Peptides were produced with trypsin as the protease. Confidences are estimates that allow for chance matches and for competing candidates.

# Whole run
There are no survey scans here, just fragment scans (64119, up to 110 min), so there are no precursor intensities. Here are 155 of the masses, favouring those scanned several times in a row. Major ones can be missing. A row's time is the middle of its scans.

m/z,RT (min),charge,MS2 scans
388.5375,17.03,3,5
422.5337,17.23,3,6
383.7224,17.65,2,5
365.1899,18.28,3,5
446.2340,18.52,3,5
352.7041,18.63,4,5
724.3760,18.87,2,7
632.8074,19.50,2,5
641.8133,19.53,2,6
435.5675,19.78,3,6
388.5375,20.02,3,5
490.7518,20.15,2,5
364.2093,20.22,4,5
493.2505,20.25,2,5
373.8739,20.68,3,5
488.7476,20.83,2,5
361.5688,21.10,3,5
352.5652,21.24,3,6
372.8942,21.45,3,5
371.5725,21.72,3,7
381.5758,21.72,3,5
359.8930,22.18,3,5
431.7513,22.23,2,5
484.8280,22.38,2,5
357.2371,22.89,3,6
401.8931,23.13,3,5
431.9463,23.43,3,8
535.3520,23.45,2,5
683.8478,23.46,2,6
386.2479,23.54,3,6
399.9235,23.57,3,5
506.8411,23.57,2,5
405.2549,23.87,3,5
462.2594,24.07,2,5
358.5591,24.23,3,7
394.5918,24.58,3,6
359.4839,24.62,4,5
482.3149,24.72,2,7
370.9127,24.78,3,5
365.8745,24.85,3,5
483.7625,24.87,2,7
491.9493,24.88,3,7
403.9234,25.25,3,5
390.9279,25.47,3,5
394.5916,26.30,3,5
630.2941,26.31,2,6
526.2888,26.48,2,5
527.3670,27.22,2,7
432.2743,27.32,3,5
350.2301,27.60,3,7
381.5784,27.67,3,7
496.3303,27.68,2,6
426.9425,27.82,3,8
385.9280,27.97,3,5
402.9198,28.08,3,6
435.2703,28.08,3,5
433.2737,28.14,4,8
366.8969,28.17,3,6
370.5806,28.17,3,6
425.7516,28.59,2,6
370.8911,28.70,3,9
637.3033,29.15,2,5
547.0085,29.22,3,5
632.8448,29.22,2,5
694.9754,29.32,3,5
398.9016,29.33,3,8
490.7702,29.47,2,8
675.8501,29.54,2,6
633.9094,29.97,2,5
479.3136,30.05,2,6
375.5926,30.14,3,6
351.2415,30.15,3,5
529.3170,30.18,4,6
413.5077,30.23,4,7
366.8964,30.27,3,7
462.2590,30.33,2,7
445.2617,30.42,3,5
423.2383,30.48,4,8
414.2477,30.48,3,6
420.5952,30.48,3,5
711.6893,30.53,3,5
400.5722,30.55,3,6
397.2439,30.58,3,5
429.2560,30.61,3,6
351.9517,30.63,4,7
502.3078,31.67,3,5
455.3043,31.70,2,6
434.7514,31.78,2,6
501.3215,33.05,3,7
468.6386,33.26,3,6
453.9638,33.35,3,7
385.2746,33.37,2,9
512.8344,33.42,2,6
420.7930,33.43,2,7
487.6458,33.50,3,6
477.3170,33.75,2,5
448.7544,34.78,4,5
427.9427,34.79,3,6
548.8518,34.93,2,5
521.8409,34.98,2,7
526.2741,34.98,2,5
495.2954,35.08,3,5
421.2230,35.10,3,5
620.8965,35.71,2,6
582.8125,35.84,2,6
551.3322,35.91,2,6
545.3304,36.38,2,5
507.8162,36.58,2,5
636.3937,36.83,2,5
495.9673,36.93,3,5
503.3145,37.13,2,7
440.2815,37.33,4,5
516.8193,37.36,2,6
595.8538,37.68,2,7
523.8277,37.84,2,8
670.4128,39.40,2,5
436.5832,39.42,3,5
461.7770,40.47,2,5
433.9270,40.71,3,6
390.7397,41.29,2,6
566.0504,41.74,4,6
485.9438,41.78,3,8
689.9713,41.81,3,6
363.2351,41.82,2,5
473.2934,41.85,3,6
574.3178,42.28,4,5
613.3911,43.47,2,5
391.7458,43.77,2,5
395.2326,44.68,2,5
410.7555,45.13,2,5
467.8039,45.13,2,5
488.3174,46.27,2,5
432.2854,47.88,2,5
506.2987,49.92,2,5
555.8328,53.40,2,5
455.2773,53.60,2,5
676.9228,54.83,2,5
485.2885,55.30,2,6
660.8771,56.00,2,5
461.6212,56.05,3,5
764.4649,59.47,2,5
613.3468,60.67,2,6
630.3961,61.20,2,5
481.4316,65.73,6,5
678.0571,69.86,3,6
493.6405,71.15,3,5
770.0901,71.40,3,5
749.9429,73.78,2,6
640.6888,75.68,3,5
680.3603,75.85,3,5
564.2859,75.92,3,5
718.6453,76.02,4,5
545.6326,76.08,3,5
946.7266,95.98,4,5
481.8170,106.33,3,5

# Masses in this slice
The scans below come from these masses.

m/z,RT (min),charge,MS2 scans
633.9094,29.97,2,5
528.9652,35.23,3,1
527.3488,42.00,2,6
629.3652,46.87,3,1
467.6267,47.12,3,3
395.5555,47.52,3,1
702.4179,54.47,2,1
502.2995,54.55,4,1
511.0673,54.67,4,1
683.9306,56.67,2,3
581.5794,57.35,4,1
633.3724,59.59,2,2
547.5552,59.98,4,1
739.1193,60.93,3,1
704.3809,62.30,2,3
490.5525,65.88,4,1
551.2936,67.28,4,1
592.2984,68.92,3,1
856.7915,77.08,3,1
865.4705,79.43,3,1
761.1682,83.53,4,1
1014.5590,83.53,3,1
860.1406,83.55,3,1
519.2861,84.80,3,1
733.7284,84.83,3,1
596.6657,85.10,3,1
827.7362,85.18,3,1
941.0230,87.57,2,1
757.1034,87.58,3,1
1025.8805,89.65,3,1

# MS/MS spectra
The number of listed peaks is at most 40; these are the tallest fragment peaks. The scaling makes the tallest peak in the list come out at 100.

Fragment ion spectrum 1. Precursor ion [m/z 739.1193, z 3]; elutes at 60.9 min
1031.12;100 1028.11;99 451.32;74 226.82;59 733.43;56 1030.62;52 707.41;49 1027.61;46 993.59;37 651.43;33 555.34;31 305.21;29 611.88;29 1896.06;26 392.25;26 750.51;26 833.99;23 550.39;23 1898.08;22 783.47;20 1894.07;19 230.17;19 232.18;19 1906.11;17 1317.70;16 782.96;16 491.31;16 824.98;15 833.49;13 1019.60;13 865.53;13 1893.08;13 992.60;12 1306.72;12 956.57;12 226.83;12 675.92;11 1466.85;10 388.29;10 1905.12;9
Fragment ions: 451.32: y1 +K(+304.21) | 550.39: y2 +V | 651.43: y3 +T | 750.51: y4 +V | 865.53: y5 +D | 993.59: y7 +GA | 392.25: b1 +(+304.21)-S | 491.31: b2 +V | 555.34: b5(2+) +GK(+304.21)E | 611.88: b6(2+) +I | 675.92: b8(2+) +GA | 733.43: b9(2+) +D | 782.96: b10(2+) +V | 833.49: b11(2+) +T | 824.98: b11-NH3(2+) | 305.21: cleaved tag | 783.47: b10(2+) iso1 | 833.99: b11(2+) iso1
Peptide: (+304.21)-SVGK(+304.21)EIGADVTVK(+304.21) 99%

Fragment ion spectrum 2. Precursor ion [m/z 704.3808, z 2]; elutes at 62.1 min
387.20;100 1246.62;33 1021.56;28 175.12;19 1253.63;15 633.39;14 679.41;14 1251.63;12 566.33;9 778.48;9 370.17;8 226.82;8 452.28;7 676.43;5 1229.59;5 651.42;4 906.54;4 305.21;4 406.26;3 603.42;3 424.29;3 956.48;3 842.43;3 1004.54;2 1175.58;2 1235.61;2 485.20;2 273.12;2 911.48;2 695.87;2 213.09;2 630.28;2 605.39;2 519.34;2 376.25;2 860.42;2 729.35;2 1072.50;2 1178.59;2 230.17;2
Fragment ions: 175.12: y1 +R | 387.20: y3 +PD | 630.28: y5 +QD | 729.35: y6 +V | 842.43: y7 +L | 956.48: y8 +N | 452.28: b1 +(+304.21)-F | 566.33: b2 +N | 679.41: b3 +L | 778.48: b4 +V | 906.54: b5 +Q | 1021.56: b6 +D | 273.12: y2-NH3 | 370.17: y3-NH3 | 485.20: y4-NH3 | 1004.54: b6-NH3 | 424.29: a1 | 651.42: a3 | 695.87: precursor-NH3(2+) | 213.09: internal-DP | 305.21: cleaved tag
Peptide: (+304.21)-FNLVQDPDR 99%

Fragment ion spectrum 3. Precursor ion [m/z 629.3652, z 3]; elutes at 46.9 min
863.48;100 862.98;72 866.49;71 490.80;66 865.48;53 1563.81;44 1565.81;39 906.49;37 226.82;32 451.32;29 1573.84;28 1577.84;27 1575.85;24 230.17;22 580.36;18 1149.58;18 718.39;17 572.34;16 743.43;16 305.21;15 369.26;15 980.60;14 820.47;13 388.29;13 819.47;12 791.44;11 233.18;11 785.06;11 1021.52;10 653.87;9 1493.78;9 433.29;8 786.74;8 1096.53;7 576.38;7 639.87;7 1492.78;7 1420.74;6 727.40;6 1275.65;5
Fragment ions: 451.32: y1 +K(+304.21) | 580.36: y2 +E | 743.43: y3 +Y | 906.49: y4 +Y | 1021.52: y5 +D | 1149.58: y7 +GA | 369.26: b1(2+) +(+304.21)-K(+304.21) | 433.29: b3(2+) +GA | 980.60: b4 +D | 490.80: b4(2+) | 572.34: b5(2+) +Y | 653.87: b6(2+) +Y | 718.39: b7(2+) +E | 305.21: cleaved tag
Peptide: (+304.21)-K(+304.21)GADYYEK(+304.21) 99%

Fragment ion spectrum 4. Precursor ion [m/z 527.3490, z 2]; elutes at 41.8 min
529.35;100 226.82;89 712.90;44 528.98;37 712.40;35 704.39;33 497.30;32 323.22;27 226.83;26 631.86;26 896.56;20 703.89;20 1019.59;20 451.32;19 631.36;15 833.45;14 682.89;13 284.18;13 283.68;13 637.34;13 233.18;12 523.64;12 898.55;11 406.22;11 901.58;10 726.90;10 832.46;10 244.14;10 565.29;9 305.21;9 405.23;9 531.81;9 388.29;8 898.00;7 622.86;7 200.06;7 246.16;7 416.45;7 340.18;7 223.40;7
Fragment ions: none
Peptide: no confident match

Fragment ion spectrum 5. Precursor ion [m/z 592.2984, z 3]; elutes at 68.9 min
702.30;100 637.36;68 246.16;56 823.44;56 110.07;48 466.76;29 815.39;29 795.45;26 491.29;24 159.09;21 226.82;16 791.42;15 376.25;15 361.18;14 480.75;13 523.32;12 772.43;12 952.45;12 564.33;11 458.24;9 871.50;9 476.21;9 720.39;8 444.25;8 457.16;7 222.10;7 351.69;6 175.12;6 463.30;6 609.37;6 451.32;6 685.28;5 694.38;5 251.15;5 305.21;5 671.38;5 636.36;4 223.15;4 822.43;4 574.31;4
Fragment ions: 175.12: y1 +R | 246.16: y2 +A | 361.18: y3 +D | 476.21: y4 +D | 702.30: y6 +PE | 815.39: y7 +L | 952.45: y8 +H | 376.25: b1 +(+304.21)-A | 523.32: b2 +F | 637.36: b3 +N | 823.44: b4 +W | 480.75: b5(2+) +H | 685.28: y6-NH3 | 609.37: a3 | 795.45: a4 | 223.15: internal-HL-CO | 251.15: internal-HL | 457.16: internal-PEDD | 110.07: imm(H) | 159.09: imm(W) | 305.21: cleaved tag
Peptide: (+304.21)-AFNWHLPEDDAR 99%

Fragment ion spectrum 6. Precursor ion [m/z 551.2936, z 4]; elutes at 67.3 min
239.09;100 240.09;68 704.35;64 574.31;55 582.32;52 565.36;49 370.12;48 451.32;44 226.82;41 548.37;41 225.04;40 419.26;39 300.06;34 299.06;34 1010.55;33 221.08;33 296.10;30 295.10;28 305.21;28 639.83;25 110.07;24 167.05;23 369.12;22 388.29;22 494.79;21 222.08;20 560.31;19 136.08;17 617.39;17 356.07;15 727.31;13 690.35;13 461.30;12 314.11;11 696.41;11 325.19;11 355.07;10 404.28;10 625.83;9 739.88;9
Fragment ions: 451.32: y1 +K(+304.21) | 565.36: y2 +N | 696.41: y3 +M | 419.26: b1 +(+304.21)-N | 582.32: b2 +Y | 1010.55: b6 | 574.31: b7(2+) +H | 639.83: b8(2+) +M | 704.35: b9(2+) +E | 110.07: imm(H) | 136.08: imm(Y) | 305.21: cleaved tag
Peptide: (+304.21)-NYVTLDHMEVMNK(+304.21) 99%

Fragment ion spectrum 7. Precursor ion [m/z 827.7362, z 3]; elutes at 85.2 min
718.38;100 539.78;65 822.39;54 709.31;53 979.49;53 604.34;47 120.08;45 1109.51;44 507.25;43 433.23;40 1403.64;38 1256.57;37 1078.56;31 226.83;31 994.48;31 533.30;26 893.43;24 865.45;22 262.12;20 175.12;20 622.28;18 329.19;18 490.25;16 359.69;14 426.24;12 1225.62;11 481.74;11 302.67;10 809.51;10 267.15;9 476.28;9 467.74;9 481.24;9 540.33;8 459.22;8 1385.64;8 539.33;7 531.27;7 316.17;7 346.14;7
Fragment ions: 175.12: y1 +R | 507.25: y5 | 622.28: y6 +D | 709.31: y7 +S | 822.39: y8 +L | 893.43: y9 +A | 994.48: y10 +T | 1109.51: y11 +D | 1256.57: y12 +F | 1403.64: y13 +F | 476.28: b2 +(+304.21)-GN | 533.30: b3 +G | 604.34: b4 +A | 718.38: b5 +N | 865.45: b6 +F | 979.49: b7 +N | 1078.56: b8 +V | 1225.62: b9 +F | 1385.64: y13-H2O | 262.12: internal-NF | 120.08: imm(F)
Peptide: (+304.21)-GNGANFNVFFDTALSDSSSAR 99%

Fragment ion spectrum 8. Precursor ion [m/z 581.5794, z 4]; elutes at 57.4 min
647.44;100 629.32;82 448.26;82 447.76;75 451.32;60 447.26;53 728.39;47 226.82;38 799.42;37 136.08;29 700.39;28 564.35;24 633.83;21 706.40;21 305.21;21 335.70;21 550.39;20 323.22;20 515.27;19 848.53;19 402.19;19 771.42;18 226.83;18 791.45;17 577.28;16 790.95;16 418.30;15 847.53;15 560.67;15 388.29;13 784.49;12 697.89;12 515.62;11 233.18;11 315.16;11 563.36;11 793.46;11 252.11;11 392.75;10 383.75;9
Fragment ions: 451.32: y1 +K(+304.21) | 550.39: y2 +V | 647.44: y3 +P | 784.49: y4 +H | 392.75: y4(2+) | 706.40: y10(2+) | 402.19: b3 +RNM | 515.27: b4 +I | 629.32: b5 +N | 315.16: b5(2+) | 728.39: b6 +V | 799.42: b7 +A | 697.89: y10-NH3(2+) | 700.39: a6 | 771.42: a7 | 305.21: cleaved tag
Peptide: RNMINVALNNGTLQHPVK(+304.21) 99%

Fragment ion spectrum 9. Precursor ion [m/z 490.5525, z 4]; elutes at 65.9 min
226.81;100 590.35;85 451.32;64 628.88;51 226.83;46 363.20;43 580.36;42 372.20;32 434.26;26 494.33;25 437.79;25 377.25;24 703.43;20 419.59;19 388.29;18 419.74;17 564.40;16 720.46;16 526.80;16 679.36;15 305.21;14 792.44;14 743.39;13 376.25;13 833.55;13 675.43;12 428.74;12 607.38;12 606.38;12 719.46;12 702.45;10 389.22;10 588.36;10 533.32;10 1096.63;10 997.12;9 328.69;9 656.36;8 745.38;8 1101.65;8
Fragment ions: 437.79: y5(2+) | 494.33: y6(2+) +L | 580.36: y8(2+) +GD | 628.88: y9(2+) +P | 419.59: y9(3+) | 434.26: b1 +(+304.21)-E | 533.32: b2 +V | 590.35: b3 +G | 703.43: b4 +I | 675.43: a4 | 305.21: cleaved tag
Peptide: (+304.21)-EVGIPGDLGK(+304.21)PIR 99%

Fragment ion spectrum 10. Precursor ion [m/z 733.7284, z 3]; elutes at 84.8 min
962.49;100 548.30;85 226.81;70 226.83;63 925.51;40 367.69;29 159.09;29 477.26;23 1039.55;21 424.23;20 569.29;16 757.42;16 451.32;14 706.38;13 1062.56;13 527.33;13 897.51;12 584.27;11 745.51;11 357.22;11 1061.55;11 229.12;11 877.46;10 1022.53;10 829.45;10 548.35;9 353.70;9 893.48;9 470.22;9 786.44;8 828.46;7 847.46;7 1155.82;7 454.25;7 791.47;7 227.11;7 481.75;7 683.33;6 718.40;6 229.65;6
Fragment ions: 357.22: y3 +IS(-18.01)R | 527.33: y5 +AV | 757.42: y7 +TE | 828.46: y8 +A | 925.51: y9 +P | 1039.55: y10 +N | 477.26: b2 +(+304.21)-GD | 548.30: b3 +A | 847.46: b5 +WI | 962.49: b6 +D | 1061.55: b7 +V | 227.11: y2-NH3 | 454.25: y9-H2O(2+) | 829.45: b5-H2O | 229.12: internal-ID | 470.22: internal-PATEA | 569.29: internal-PATEAV | 159.09: imm(W) | 1062.56: b7 iso1
Peptide: (+304.21)-GDAWIDVVNPATEAVIS(-18.01)R 85%

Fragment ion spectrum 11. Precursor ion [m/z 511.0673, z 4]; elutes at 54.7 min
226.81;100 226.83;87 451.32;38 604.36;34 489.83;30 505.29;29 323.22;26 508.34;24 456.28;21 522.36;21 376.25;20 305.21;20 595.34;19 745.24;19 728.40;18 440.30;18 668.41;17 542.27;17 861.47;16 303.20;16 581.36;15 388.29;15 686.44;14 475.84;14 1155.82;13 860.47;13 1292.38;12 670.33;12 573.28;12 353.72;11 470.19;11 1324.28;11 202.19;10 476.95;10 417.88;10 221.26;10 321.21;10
Fragment ions: 451.32: y1 +K(+304.21) | 522.36: y2 +A | 353.72: y4(2+) +PS | 376.25: b1 +(+304.21)-A | 505.29: b2 +E | 604.36: b3 +V | 668.41: b7(2+) | 305.21: cleaved tag
Peptide: (+304.21)-AEVLAK(+304.21)DPSAK(+304.21) 99%

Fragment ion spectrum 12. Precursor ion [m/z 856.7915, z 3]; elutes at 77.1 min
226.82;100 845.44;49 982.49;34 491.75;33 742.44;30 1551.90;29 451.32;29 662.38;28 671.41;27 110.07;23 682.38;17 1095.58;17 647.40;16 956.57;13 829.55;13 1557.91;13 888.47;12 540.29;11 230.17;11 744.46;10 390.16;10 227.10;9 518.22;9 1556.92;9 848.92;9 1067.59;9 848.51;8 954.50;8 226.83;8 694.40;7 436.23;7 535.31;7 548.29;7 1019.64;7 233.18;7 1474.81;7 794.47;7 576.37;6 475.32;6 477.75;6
Fragment ions: 451.32: y1 +K(+304.21) | 671.41: y3 +GY | 742.44: y4 +A | 956.57: y6 +TL | 535.31: b2 +(+304.21)-TE | 682.38: b3 +F | 845.44: b4 +Y | 982.49: b5 +H | 491.75: b5(2+) | 1095.58: b6 +L | 548.29: b6(2+) | 848.92: b11-NH3(2+) | 954.50: a5 | 1067.59: a6 | 227.10: internal-PE | 390.16: internal-PEY | 518.22: internal-PEYQ | 110.07: imm(H)
Peptide: (+304.21)-TEFYHLPEYQTLAGYK(+304.21) 99%

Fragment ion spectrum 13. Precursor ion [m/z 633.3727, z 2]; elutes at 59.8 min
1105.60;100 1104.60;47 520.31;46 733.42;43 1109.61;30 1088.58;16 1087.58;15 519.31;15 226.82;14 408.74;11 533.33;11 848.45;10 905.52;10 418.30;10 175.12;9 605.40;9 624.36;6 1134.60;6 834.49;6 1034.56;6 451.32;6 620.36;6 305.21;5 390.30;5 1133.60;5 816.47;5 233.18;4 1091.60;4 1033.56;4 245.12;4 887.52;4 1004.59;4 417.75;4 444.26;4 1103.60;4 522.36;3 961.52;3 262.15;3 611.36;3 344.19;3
Fragment ions: 175.12: y1 +R | 262.15: y2 +S | 733.42: y7 | 848.45: y8 +D | 418.30: b1 +(+304.21)-I | 533.33: b2 +D | 620.36: b3 +S | 834.49: b5 +LT | 905.52: b6 +A | 1004.59: b7 +V | 245.12: y2-NH3 | 344.19: y3-NH3 | 816.47: b5-H2O | 887.52: b6-H2O | 390.30: a1 | 624.36: precursor-H2O(2+) | 305.21: cleaved tag
Peptide: (+304.21)-IDSLTAVSR 99%

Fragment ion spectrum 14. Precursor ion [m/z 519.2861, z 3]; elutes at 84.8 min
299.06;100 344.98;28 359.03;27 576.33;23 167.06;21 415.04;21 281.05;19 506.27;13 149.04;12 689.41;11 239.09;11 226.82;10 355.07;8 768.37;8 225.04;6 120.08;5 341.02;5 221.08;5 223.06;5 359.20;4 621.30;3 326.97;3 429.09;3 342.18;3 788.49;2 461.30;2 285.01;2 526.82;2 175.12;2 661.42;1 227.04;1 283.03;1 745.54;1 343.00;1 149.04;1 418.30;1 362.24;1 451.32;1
Fragment ions: 175.12: y1 +R | 359.20: y3 +PS | 506.27: y4 +F | 621.30: y5 +D | 768.37: y6 +F | 362.24: b1 +(+304.21)-G | 461.30: b2 +V | 576.33: b3 +D | 689.41: b4 +L | 788.49: b5 +V | 342.18: y3-NH3 | 661.42: a4 | 120.08: imm(F)
Peptide: (+304.21)-GVDLVFDFPSR 99%

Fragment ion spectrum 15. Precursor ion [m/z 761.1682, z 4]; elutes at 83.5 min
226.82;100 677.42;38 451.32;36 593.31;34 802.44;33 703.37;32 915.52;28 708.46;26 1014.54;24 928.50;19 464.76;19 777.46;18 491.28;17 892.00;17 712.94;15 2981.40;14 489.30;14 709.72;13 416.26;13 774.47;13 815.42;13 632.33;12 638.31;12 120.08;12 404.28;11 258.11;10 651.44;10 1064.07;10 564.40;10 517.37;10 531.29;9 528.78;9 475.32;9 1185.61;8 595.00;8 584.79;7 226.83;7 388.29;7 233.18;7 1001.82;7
Fragment ions: 416.26: y4 | 531.29: y5 +D | 632.33: y6 +T | 703.37: y7 +A | 802.44: y8 +V | 915.52: y9 +L | 404.28: b1 +(+304.21)-V | 517.37: b2 +I | 774.47: b4 +EQ | 677.42: b6(2+) +FK(+304.21) | 712.94: b7(2+) +A | 777.46: b8(2+) +E | 892.00: b10(2+) +ND | 1014.54: b12(2+) +MN | 1064.07: b13(2+) +V | 258.11: internal-EQ | 120.08: imm(F)
Peptide: (+304.21)-VIEQFK(+304.21)AENDMNVLVATDVAAR 99%

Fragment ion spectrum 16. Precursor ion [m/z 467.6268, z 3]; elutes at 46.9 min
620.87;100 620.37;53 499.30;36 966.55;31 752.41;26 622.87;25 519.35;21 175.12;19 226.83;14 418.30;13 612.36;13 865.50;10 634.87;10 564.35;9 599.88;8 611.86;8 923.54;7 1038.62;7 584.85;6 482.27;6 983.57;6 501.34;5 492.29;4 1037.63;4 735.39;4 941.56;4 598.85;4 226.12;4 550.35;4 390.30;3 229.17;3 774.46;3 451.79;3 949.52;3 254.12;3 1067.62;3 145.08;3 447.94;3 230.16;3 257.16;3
Fragment ions: 175.12: y1 +R | 499.30: y4 +PQV | 983.57: y8 | 492.29: y8(2+) | 418.30: b1 +(+304.21)-I | 519.35: b2 +T | 451.79: b5(2+) +INR | 564.35: b7(2+) +PQ | 257.16: y2-NH3 | 482.27: y4-NH3 | 752.41: y6-NH3 | 865.50: y7-NH3 | 966.55: y8-NH3 | 501.34: b2-H2O | 390.30: a1
Peptide: (+304.21)-ITINRPQVR 99%

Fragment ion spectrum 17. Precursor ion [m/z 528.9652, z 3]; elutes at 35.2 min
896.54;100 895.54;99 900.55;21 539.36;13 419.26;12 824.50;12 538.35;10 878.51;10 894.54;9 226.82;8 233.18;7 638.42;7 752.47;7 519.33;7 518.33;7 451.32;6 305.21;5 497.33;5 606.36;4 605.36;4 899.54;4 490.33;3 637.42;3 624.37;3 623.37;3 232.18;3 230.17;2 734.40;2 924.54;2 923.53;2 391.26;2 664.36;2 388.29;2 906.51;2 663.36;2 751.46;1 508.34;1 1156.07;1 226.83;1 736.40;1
Fragment ions: none
Peptide: no confident match

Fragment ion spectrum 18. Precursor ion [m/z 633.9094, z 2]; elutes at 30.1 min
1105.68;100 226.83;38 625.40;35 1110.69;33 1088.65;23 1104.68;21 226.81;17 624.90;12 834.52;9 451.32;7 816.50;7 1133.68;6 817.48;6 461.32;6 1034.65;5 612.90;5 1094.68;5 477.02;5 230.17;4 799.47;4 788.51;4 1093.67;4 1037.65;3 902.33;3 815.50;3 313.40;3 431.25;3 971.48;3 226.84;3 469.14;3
Fragment ions: none
Peptide: not identified

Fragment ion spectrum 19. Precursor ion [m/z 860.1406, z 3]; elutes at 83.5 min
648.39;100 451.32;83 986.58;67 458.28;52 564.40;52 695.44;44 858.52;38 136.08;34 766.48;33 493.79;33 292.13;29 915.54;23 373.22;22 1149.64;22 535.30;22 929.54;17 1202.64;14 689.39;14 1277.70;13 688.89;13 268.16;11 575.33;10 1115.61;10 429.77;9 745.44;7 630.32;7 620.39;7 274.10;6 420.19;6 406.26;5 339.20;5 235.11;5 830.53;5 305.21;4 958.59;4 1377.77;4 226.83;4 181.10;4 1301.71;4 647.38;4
Fragment ions: 451.32: y1 +K(+304.21) | 564.40: y2 +I | 695.44: y3 +M | 766.48: y4 +A | 929.54: y5 +Y | 1115.61: y7 +GE | 1202.64: y8 +S | 1301.71: y9 +V | 406.26: b1 +(+304.21)-T | 535.30: b2 +E | 648.39: b3 +L | 745.44: b4 +P | 858.52: b5 +I | 915.54: b6 +G | 986.58: b7 +A | 1149.64: b8 +Y | 1277.70: b9 +Q | 620.39: a3 | 830.53: a5 | 958.59: a7 | 235.11: internal-AY | 268.16: internal-PIG | 274.10: internal-SGE | 292.13: internal-YQ | 339.20: internal-PIGA | 420.19: internal-GAYQ | 630.32: internal-PIGAYQ | 136.08: imm(Y) | 305.21: cleaved tag
Peptide: (+304.21)-TELPIGAYQVSGEYAMIK(+304.21) 65%; else (+304.21)-TELPLGAYQVSGEYAMIK(+304.21) 35%
These differ only by I and L, which have the same mass.

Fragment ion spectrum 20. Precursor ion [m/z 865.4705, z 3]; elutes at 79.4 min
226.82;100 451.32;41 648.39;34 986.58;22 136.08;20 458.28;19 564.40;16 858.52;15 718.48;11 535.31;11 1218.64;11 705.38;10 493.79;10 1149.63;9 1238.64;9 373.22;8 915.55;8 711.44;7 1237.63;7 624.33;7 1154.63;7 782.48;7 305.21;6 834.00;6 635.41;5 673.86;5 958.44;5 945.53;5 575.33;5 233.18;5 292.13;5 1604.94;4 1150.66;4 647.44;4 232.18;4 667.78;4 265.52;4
Fragment ions: 451.32: y1 +K(+304.21) | 564.40: y2 +I | 711.44: y3 +M(+15.99) | 782.48: y4 +A | 945.53: y5 +Y | 1218.64: y8 +SGE | 535.31: b2 +(+304.21)-TE | 648.39: b3 +L | 858.52: b5 +PI | 915.55: b6 +G | 986.58: b7 +A | 1149.63: b8 +Y | 647.44: y3-CH4SO | 718.48: y4-CH4SO | 292.13: internal-YQ | 136.08: imm(Y) | 305.21: cleaved tag
Peptide: (+304.21)-TELPIGAYQVSGEYAM(+15.99)IK(+304.21) 65%; else (+304.21)-TELPLGAYQVSGEYAM(+15.99)IK(+304.21) 35%
These differ only by I and L, which have the same mass.

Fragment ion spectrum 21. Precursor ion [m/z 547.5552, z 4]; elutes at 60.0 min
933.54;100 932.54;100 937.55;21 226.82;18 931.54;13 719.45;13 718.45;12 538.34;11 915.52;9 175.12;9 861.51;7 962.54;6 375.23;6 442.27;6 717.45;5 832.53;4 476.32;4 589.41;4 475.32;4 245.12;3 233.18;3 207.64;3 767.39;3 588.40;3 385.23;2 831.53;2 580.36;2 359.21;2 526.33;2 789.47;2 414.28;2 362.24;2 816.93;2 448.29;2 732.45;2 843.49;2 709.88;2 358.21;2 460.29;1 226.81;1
Fragment ions: none
Peptide: unknown

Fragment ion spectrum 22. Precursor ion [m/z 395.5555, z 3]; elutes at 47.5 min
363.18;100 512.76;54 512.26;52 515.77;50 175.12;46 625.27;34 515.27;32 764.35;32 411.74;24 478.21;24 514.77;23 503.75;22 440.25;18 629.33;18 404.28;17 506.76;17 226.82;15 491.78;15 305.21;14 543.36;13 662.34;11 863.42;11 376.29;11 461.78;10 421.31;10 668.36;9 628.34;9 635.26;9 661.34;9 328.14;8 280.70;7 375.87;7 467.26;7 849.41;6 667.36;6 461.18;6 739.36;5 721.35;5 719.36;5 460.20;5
Fragment ions: 175.12: y1 +R | 363.18: y3 +GM | 478.21: y4 +D | 625.27: y5 +F | 404.28: b1 +(+304.21)-V | 280.70: b2(2+) +R | 411.74: b4(2+) +FD | 440.25: b5(2+) +G | 460.20: y4-H2O | 461.18: y4-NH3 | 764.35: y6-NH3 | 543.36: b2-NH3 | 376.29: a1 | 305.21: cleaved tag
Peptide: (+304.21)-VRFDGMR 99%

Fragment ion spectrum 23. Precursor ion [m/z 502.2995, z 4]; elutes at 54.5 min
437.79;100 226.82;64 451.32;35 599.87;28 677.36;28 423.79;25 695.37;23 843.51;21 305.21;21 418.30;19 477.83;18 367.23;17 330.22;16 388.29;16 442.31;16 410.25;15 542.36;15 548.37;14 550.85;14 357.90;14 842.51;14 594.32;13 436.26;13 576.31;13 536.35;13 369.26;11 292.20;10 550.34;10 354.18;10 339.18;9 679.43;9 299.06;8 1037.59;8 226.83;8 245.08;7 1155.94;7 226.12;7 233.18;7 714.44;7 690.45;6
Fragment ions: 451.32: y1 +K(+304.21) | 442.31: y2(2+) +K(+304.21) | 477.83: y3(2+) +A | 542.36: y4(2+) +E | 599.87: y5(2+) +D | 436.26: b1 +(+304.21)-M | 594.32: b3 +GT | 695.37: b4 +T | 576.31: b3-H2O | 677.36: b4-H2O | 305.21: cleaved tag
Peptide: (+304.21)-MGTTLDEAK(+304.21)K(+304.21) 99%

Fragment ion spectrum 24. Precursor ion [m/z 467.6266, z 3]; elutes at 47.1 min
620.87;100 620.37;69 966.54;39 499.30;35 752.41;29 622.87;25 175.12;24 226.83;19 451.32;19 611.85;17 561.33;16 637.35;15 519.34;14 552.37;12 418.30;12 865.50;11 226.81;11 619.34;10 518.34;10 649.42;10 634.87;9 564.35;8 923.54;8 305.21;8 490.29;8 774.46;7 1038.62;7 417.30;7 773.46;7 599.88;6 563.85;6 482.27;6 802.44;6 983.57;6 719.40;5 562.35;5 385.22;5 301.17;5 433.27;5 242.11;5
Same precursor as scan 16 and at about the same time. Shared peaks include scan 16's b1, b2, b7(2+), y1, y4 and y8.
Fragment ions: 175.12: y1 +R | 499.30: y4 +PQV | 385.22: y6(2+) +NR | 983.57: y8 +TI | 418.30: b1 +(+304.21)-I | 519.34: b2 +T | 564.35: b7(2+) | 482.27: y4-NH3 | 752.41: y6-NH3 | 865.50: y7-NH3 | 966.54: y8-NH3 | 305.21: cleaved tag
Peptide: (+304.21)-ITINRPQVR 99%

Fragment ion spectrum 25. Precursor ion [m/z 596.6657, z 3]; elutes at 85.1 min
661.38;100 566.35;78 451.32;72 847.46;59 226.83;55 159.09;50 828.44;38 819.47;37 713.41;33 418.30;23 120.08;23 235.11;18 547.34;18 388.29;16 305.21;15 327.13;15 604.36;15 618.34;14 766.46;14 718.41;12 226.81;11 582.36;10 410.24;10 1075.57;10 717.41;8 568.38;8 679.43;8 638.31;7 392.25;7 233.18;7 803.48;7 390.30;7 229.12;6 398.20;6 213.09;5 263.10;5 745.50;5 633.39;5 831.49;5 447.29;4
Fragment ions: 451.32: y1 +K(+304.21) | 566.35: y2 +D | 713.41: y3 +F | 828.44: y4 +D | 418.30: b1 +(+304.21)-I | 547.34: b2 +Q(+0.98) | 604.36: b3 +G | 661.38: b4 +G | 847.46: b5 +W | 1075.57: b7 +LD | 390.30: a1 | 633.39: a4 | 819.47: a5 | 229.12: internal-LD | 235.11: internal-DF-CO | 263.10: internal-DF | 120.08: imm(F) | 159.09: imm(W) | 305.21: cleaved tag
Peptide: (+304.21)-IQ(+0.98)GGWLDFDK(+304.21) 99%

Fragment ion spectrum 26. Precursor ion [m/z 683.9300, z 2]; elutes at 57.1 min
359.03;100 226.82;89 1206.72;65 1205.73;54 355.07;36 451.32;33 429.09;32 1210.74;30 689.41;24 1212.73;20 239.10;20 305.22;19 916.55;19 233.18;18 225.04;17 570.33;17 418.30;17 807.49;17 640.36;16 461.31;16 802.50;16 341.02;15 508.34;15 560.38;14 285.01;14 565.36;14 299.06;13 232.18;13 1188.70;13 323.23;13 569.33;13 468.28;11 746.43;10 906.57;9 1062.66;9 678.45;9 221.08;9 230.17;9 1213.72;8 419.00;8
Fragment ions: 451.32: y1 +K(+304.21) | 565.36: y2 +N | 678.45: y3 +L | 807.49: y4 +E | 906.57: y5 +V | 461.31: b2 +(+304.21)-GV | 560.38: b3 +V | 689.41: b4 +E | 802.50: b5 +L | 916.55: b6 +N | 305.22: cleaved tag
Peptide: (+304.21)-GVVELNK(+304.21) 99%

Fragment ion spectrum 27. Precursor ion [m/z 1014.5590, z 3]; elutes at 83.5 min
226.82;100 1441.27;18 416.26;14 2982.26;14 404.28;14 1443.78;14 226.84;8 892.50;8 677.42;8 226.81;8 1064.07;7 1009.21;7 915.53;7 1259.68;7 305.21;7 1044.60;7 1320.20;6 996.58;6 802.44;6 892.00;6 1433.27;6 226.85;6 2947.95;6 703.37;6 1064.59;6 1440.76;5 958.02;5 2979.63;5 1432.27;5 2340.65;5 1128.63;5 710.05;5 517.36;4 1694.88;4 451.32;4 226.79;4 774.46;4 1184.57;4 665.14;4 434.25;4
The same neutral mass as scan 15, at another charge and at about the same time. The peaks in common include that scan's b4, b6(2+), b10(2+), b13(2+), y4, y7, y8 and y9.
Fragment ions: 416.26: y4 | 703.37: y7 +ATD | 802.44: y8 +V | 915.53: y9 +L | 1128.63: y11 +NV | 1259.68: y12 +M | 404.28: b1 +(+304.21)-V | 517.36: b2 +I | 774.46: b4 +EQ | 677.42: b6(2+) +FK(+304.21) | 892.00: b10(2+) | 1064.07: b13(2+) +MNV | 996.58: y10-H2O | 305.21: cleaved tag | 892.50: b10(2+) iso1
Peptide: (+304.21)-VIEQFK(+304.21)AENDMNVLVATDVAAR 90%

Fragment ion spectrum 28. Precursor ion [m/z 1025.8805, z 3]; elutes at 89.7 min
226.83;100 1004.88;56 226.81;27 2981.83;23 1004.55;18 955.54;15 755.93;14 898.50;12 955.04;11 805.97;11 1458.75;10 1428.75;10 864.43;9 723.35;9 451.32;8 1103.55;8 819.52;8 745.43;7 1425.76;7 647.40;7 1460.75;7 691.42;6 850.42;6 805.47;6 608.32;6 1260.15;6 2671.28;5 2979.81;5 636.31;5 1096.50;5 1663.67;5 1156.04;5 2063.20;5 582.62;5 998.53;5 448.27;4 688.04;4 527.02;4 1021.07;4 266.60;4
Fragment ions: 636.31: y6 | 608.32: b3 +(+304.21)-STD | 723.35: b4 +D | 691.42: b7(2+) +LLK(+304.21) | 755.93: b8(2+) +E | 805.47: b9(2+) +V | 898.50: b11(2+) +GE | 955.04: b12(2+) +L | 1103.55: y12-CH4SO | 1004.55: precursor-CH4SO(3+) | 805.97: b9(2+) iso1 | 955.54: b12(2+) iso1 | 1004.88: precursor-CH4SO(3+) iso1
Peptide: (+304.21)-STDDLLK(+304.21)EVGELAQGGAFGSIM(+15.99)GR 90%

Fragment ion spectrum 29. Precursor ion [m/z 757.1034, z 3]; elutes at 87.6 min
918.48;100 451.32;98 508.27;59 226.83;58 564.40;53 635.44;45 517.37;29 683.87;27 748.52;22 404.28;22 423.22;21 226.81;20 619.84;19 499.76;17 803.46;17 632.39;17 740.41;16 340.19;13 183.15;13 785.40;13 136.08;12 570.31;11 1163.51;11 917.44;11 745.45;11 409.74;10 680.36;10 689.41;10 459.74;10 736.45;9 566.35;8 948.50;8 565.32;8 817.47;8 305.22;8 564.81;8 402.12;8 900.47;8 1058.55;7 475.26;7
Fragment ions: 451.32: y1 +K(+304.21) | 564.40: y2 +L | 635.44: y3 +A | 748.52: y4 +L | 404.28: b1 +(+304.21)-V | 517.37: b2 +I | 632.39: b3 +N(+0.98) | 689.41: b4 +G | 803.46: b5 +N | 918.48: b6 +D | 900.47: b6-H2O | 340.19: internal-PIE | 402.12: internal-N(+0.98)GND | 136.08: imm(Y)
Peptide: (+304.21)-VIN(+0.98)GNDPIETYLALK(+304.21) 99%

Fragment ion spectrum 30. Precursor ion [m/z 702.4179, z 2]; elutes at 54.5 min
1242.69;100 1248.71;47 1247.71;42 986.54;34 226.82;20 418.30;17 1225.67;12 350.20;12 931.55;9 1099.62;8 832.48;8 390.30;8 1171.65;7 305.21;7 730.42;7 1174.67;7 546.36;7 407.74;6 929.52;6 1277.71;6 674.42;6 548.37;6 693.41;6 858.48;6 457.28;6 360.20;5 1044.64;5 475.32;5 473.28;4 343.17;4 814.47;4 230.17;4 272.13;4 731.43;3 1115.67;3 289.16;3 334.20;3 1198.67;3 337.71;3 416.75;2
Fragment ions: 289.16: y3 +GGR | 360.20: y4 +A | 473.28: y5 +L | 730.42: y8 +GTV | 858.48: y9 +Q | 929.52: y10 +A | 986.54: y11 +G | 418.30: b1 +(+304.21)-L | 475.32: b2 +G | 546.36: b3 +A | 674.42: b4 +Q | 731.43: b5 +G | 832.48: b6 +T | 931.55: b7 +V | 1044.64: b8 +L | 1115.67: b9 +A | 272.13: y3-NH3 | 343.17: y4-NH3 | 814.47: b6-H2O | 390.30: a1 | 693.41: precursor-H2O(2+) | 305.21: cleaved tag
Peptide: (+304.21)-LGAQGTVLAGGR 99%

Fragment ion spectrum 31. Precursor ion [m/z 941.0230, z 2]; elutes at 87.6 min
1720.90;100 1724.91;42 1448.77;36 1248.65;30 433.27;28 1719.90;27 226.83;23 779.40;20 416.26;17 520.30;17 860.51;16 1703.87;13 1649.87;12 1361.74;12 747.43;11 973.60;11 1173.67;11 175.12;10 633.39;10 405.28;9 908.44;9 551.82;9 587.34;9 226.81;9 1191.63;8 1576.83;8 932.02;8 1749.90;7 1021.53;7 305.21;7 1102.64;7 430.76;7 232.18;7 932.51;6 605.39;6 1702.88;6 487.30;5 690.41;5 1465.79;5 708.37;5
Fragment ions: 175.12: y1 +R | 416.26: y4 +AVA | 708.37: y6 +YE | 779.40: y7 +A | 908.44: y8 +E | 1021.53: y9 +I | 1191.63: y11 +GL | 1248.65: y12 +G | 1361.74: y13 +L | 1448.77: y14 +S | 433.27: b1 +(+304.21)-Q | 520.30: b2 +S | 633.39: b3 +L | 690.41: b4 +G | 747.43: b5 +G | 860.51: b6 +L | 973.60: b7 +I | 1102.64: b8 +E | 1173.67: b9 +A | 1465.79: b11 +YE | 405.28: a1 | 605.39: a3 | 932.02: precursor-H2O(2+) | 932.51: precursor-NH3(2+) | 305.21: cleaved tag
Peptide: (+304.21)-QSLGGLIEAYEAVAR 99%

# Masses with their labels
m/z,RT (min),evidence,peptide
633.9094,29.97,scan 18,unknown
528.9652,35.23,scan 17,unknown
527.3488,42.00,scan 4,unknown
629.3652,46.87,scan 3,(+304.21)-K(+304.21)GADYYEK(+304.21)
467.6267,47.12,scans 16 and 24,(+304.21)-ITINRPQVR
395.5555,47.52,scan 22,(+304.21)-VRFDGMR
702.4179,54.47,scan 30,(+304.21)-LGAQGTVLAGGR
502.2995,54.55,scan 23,(+304.21)-MGTTLDEAK(+304.21)K(+304.21)
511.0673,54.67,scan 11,(+304.21)-AEVLAK(+304.21)DPSAK(+304.21)
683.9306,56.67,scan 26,(+304.21)-GVVELNK(+304.21)
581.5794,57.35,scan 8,RNMINVALNNGTLQHPVK(+304.21)
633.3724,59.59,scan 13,(+304.21)-IDSLTAVSR
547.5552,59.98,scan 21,unknown
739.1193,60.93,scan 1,(+304.21)-SVGK(+304.21)EIGADVTVK(+304.21)
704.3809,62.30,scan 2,(+304.21)-FNLVQDPDR
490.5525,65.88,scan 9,(+304.21)-EVGIPGDLGK(+304.21)PIR
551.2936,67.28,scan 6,(+304.21)-NYVTLDHMEVMNK(+304.21)
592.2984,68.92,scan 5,(+304.21)-AFNWHLPEDDAR
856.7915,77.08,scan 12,(+304.21)-TEFYHLPEYQTLAGYK(+304.21)
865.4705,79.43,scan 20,(+304.21)-TELPIGAYQVSGEYAM(+15.99)IK(+304.21) (I or L uncertain)
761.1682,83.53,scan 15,(+304.21)-VIEQFK(+304.21)AENDMNVLVATDVAAR
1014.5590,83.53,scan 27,(+304.21)-VIEQFK(+304.21)AENDMNVLVATDVAAR
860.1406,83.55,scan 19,(+304.21)-TELPIGAYQVSGEYAMIK(+304.21) (I or L uncertain)
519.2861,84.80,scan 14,(+304.21)-GVDLVFDFPSR
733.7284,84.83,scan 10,(+304.21)-GDAWIDVVNPATEAVIS(-18.01)R
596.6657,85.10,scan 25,(+304.21)-IQ(+0.98)GGWLDFDK(+304.21)
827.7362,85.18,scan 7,(+304.21)-GNGANFNVFFDTALSDSSSAR
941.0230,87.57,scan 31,(+304.21)-QSLGGLIEAYEAVAR
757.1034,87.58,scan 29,(+304.21)-VIN(+0.98)GNDPIETYLALK(+304.21)
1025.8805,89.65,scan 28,(+304.21)-STDDLLK(+304.21)EVGELAQGGAFGSIM(+15.99)GR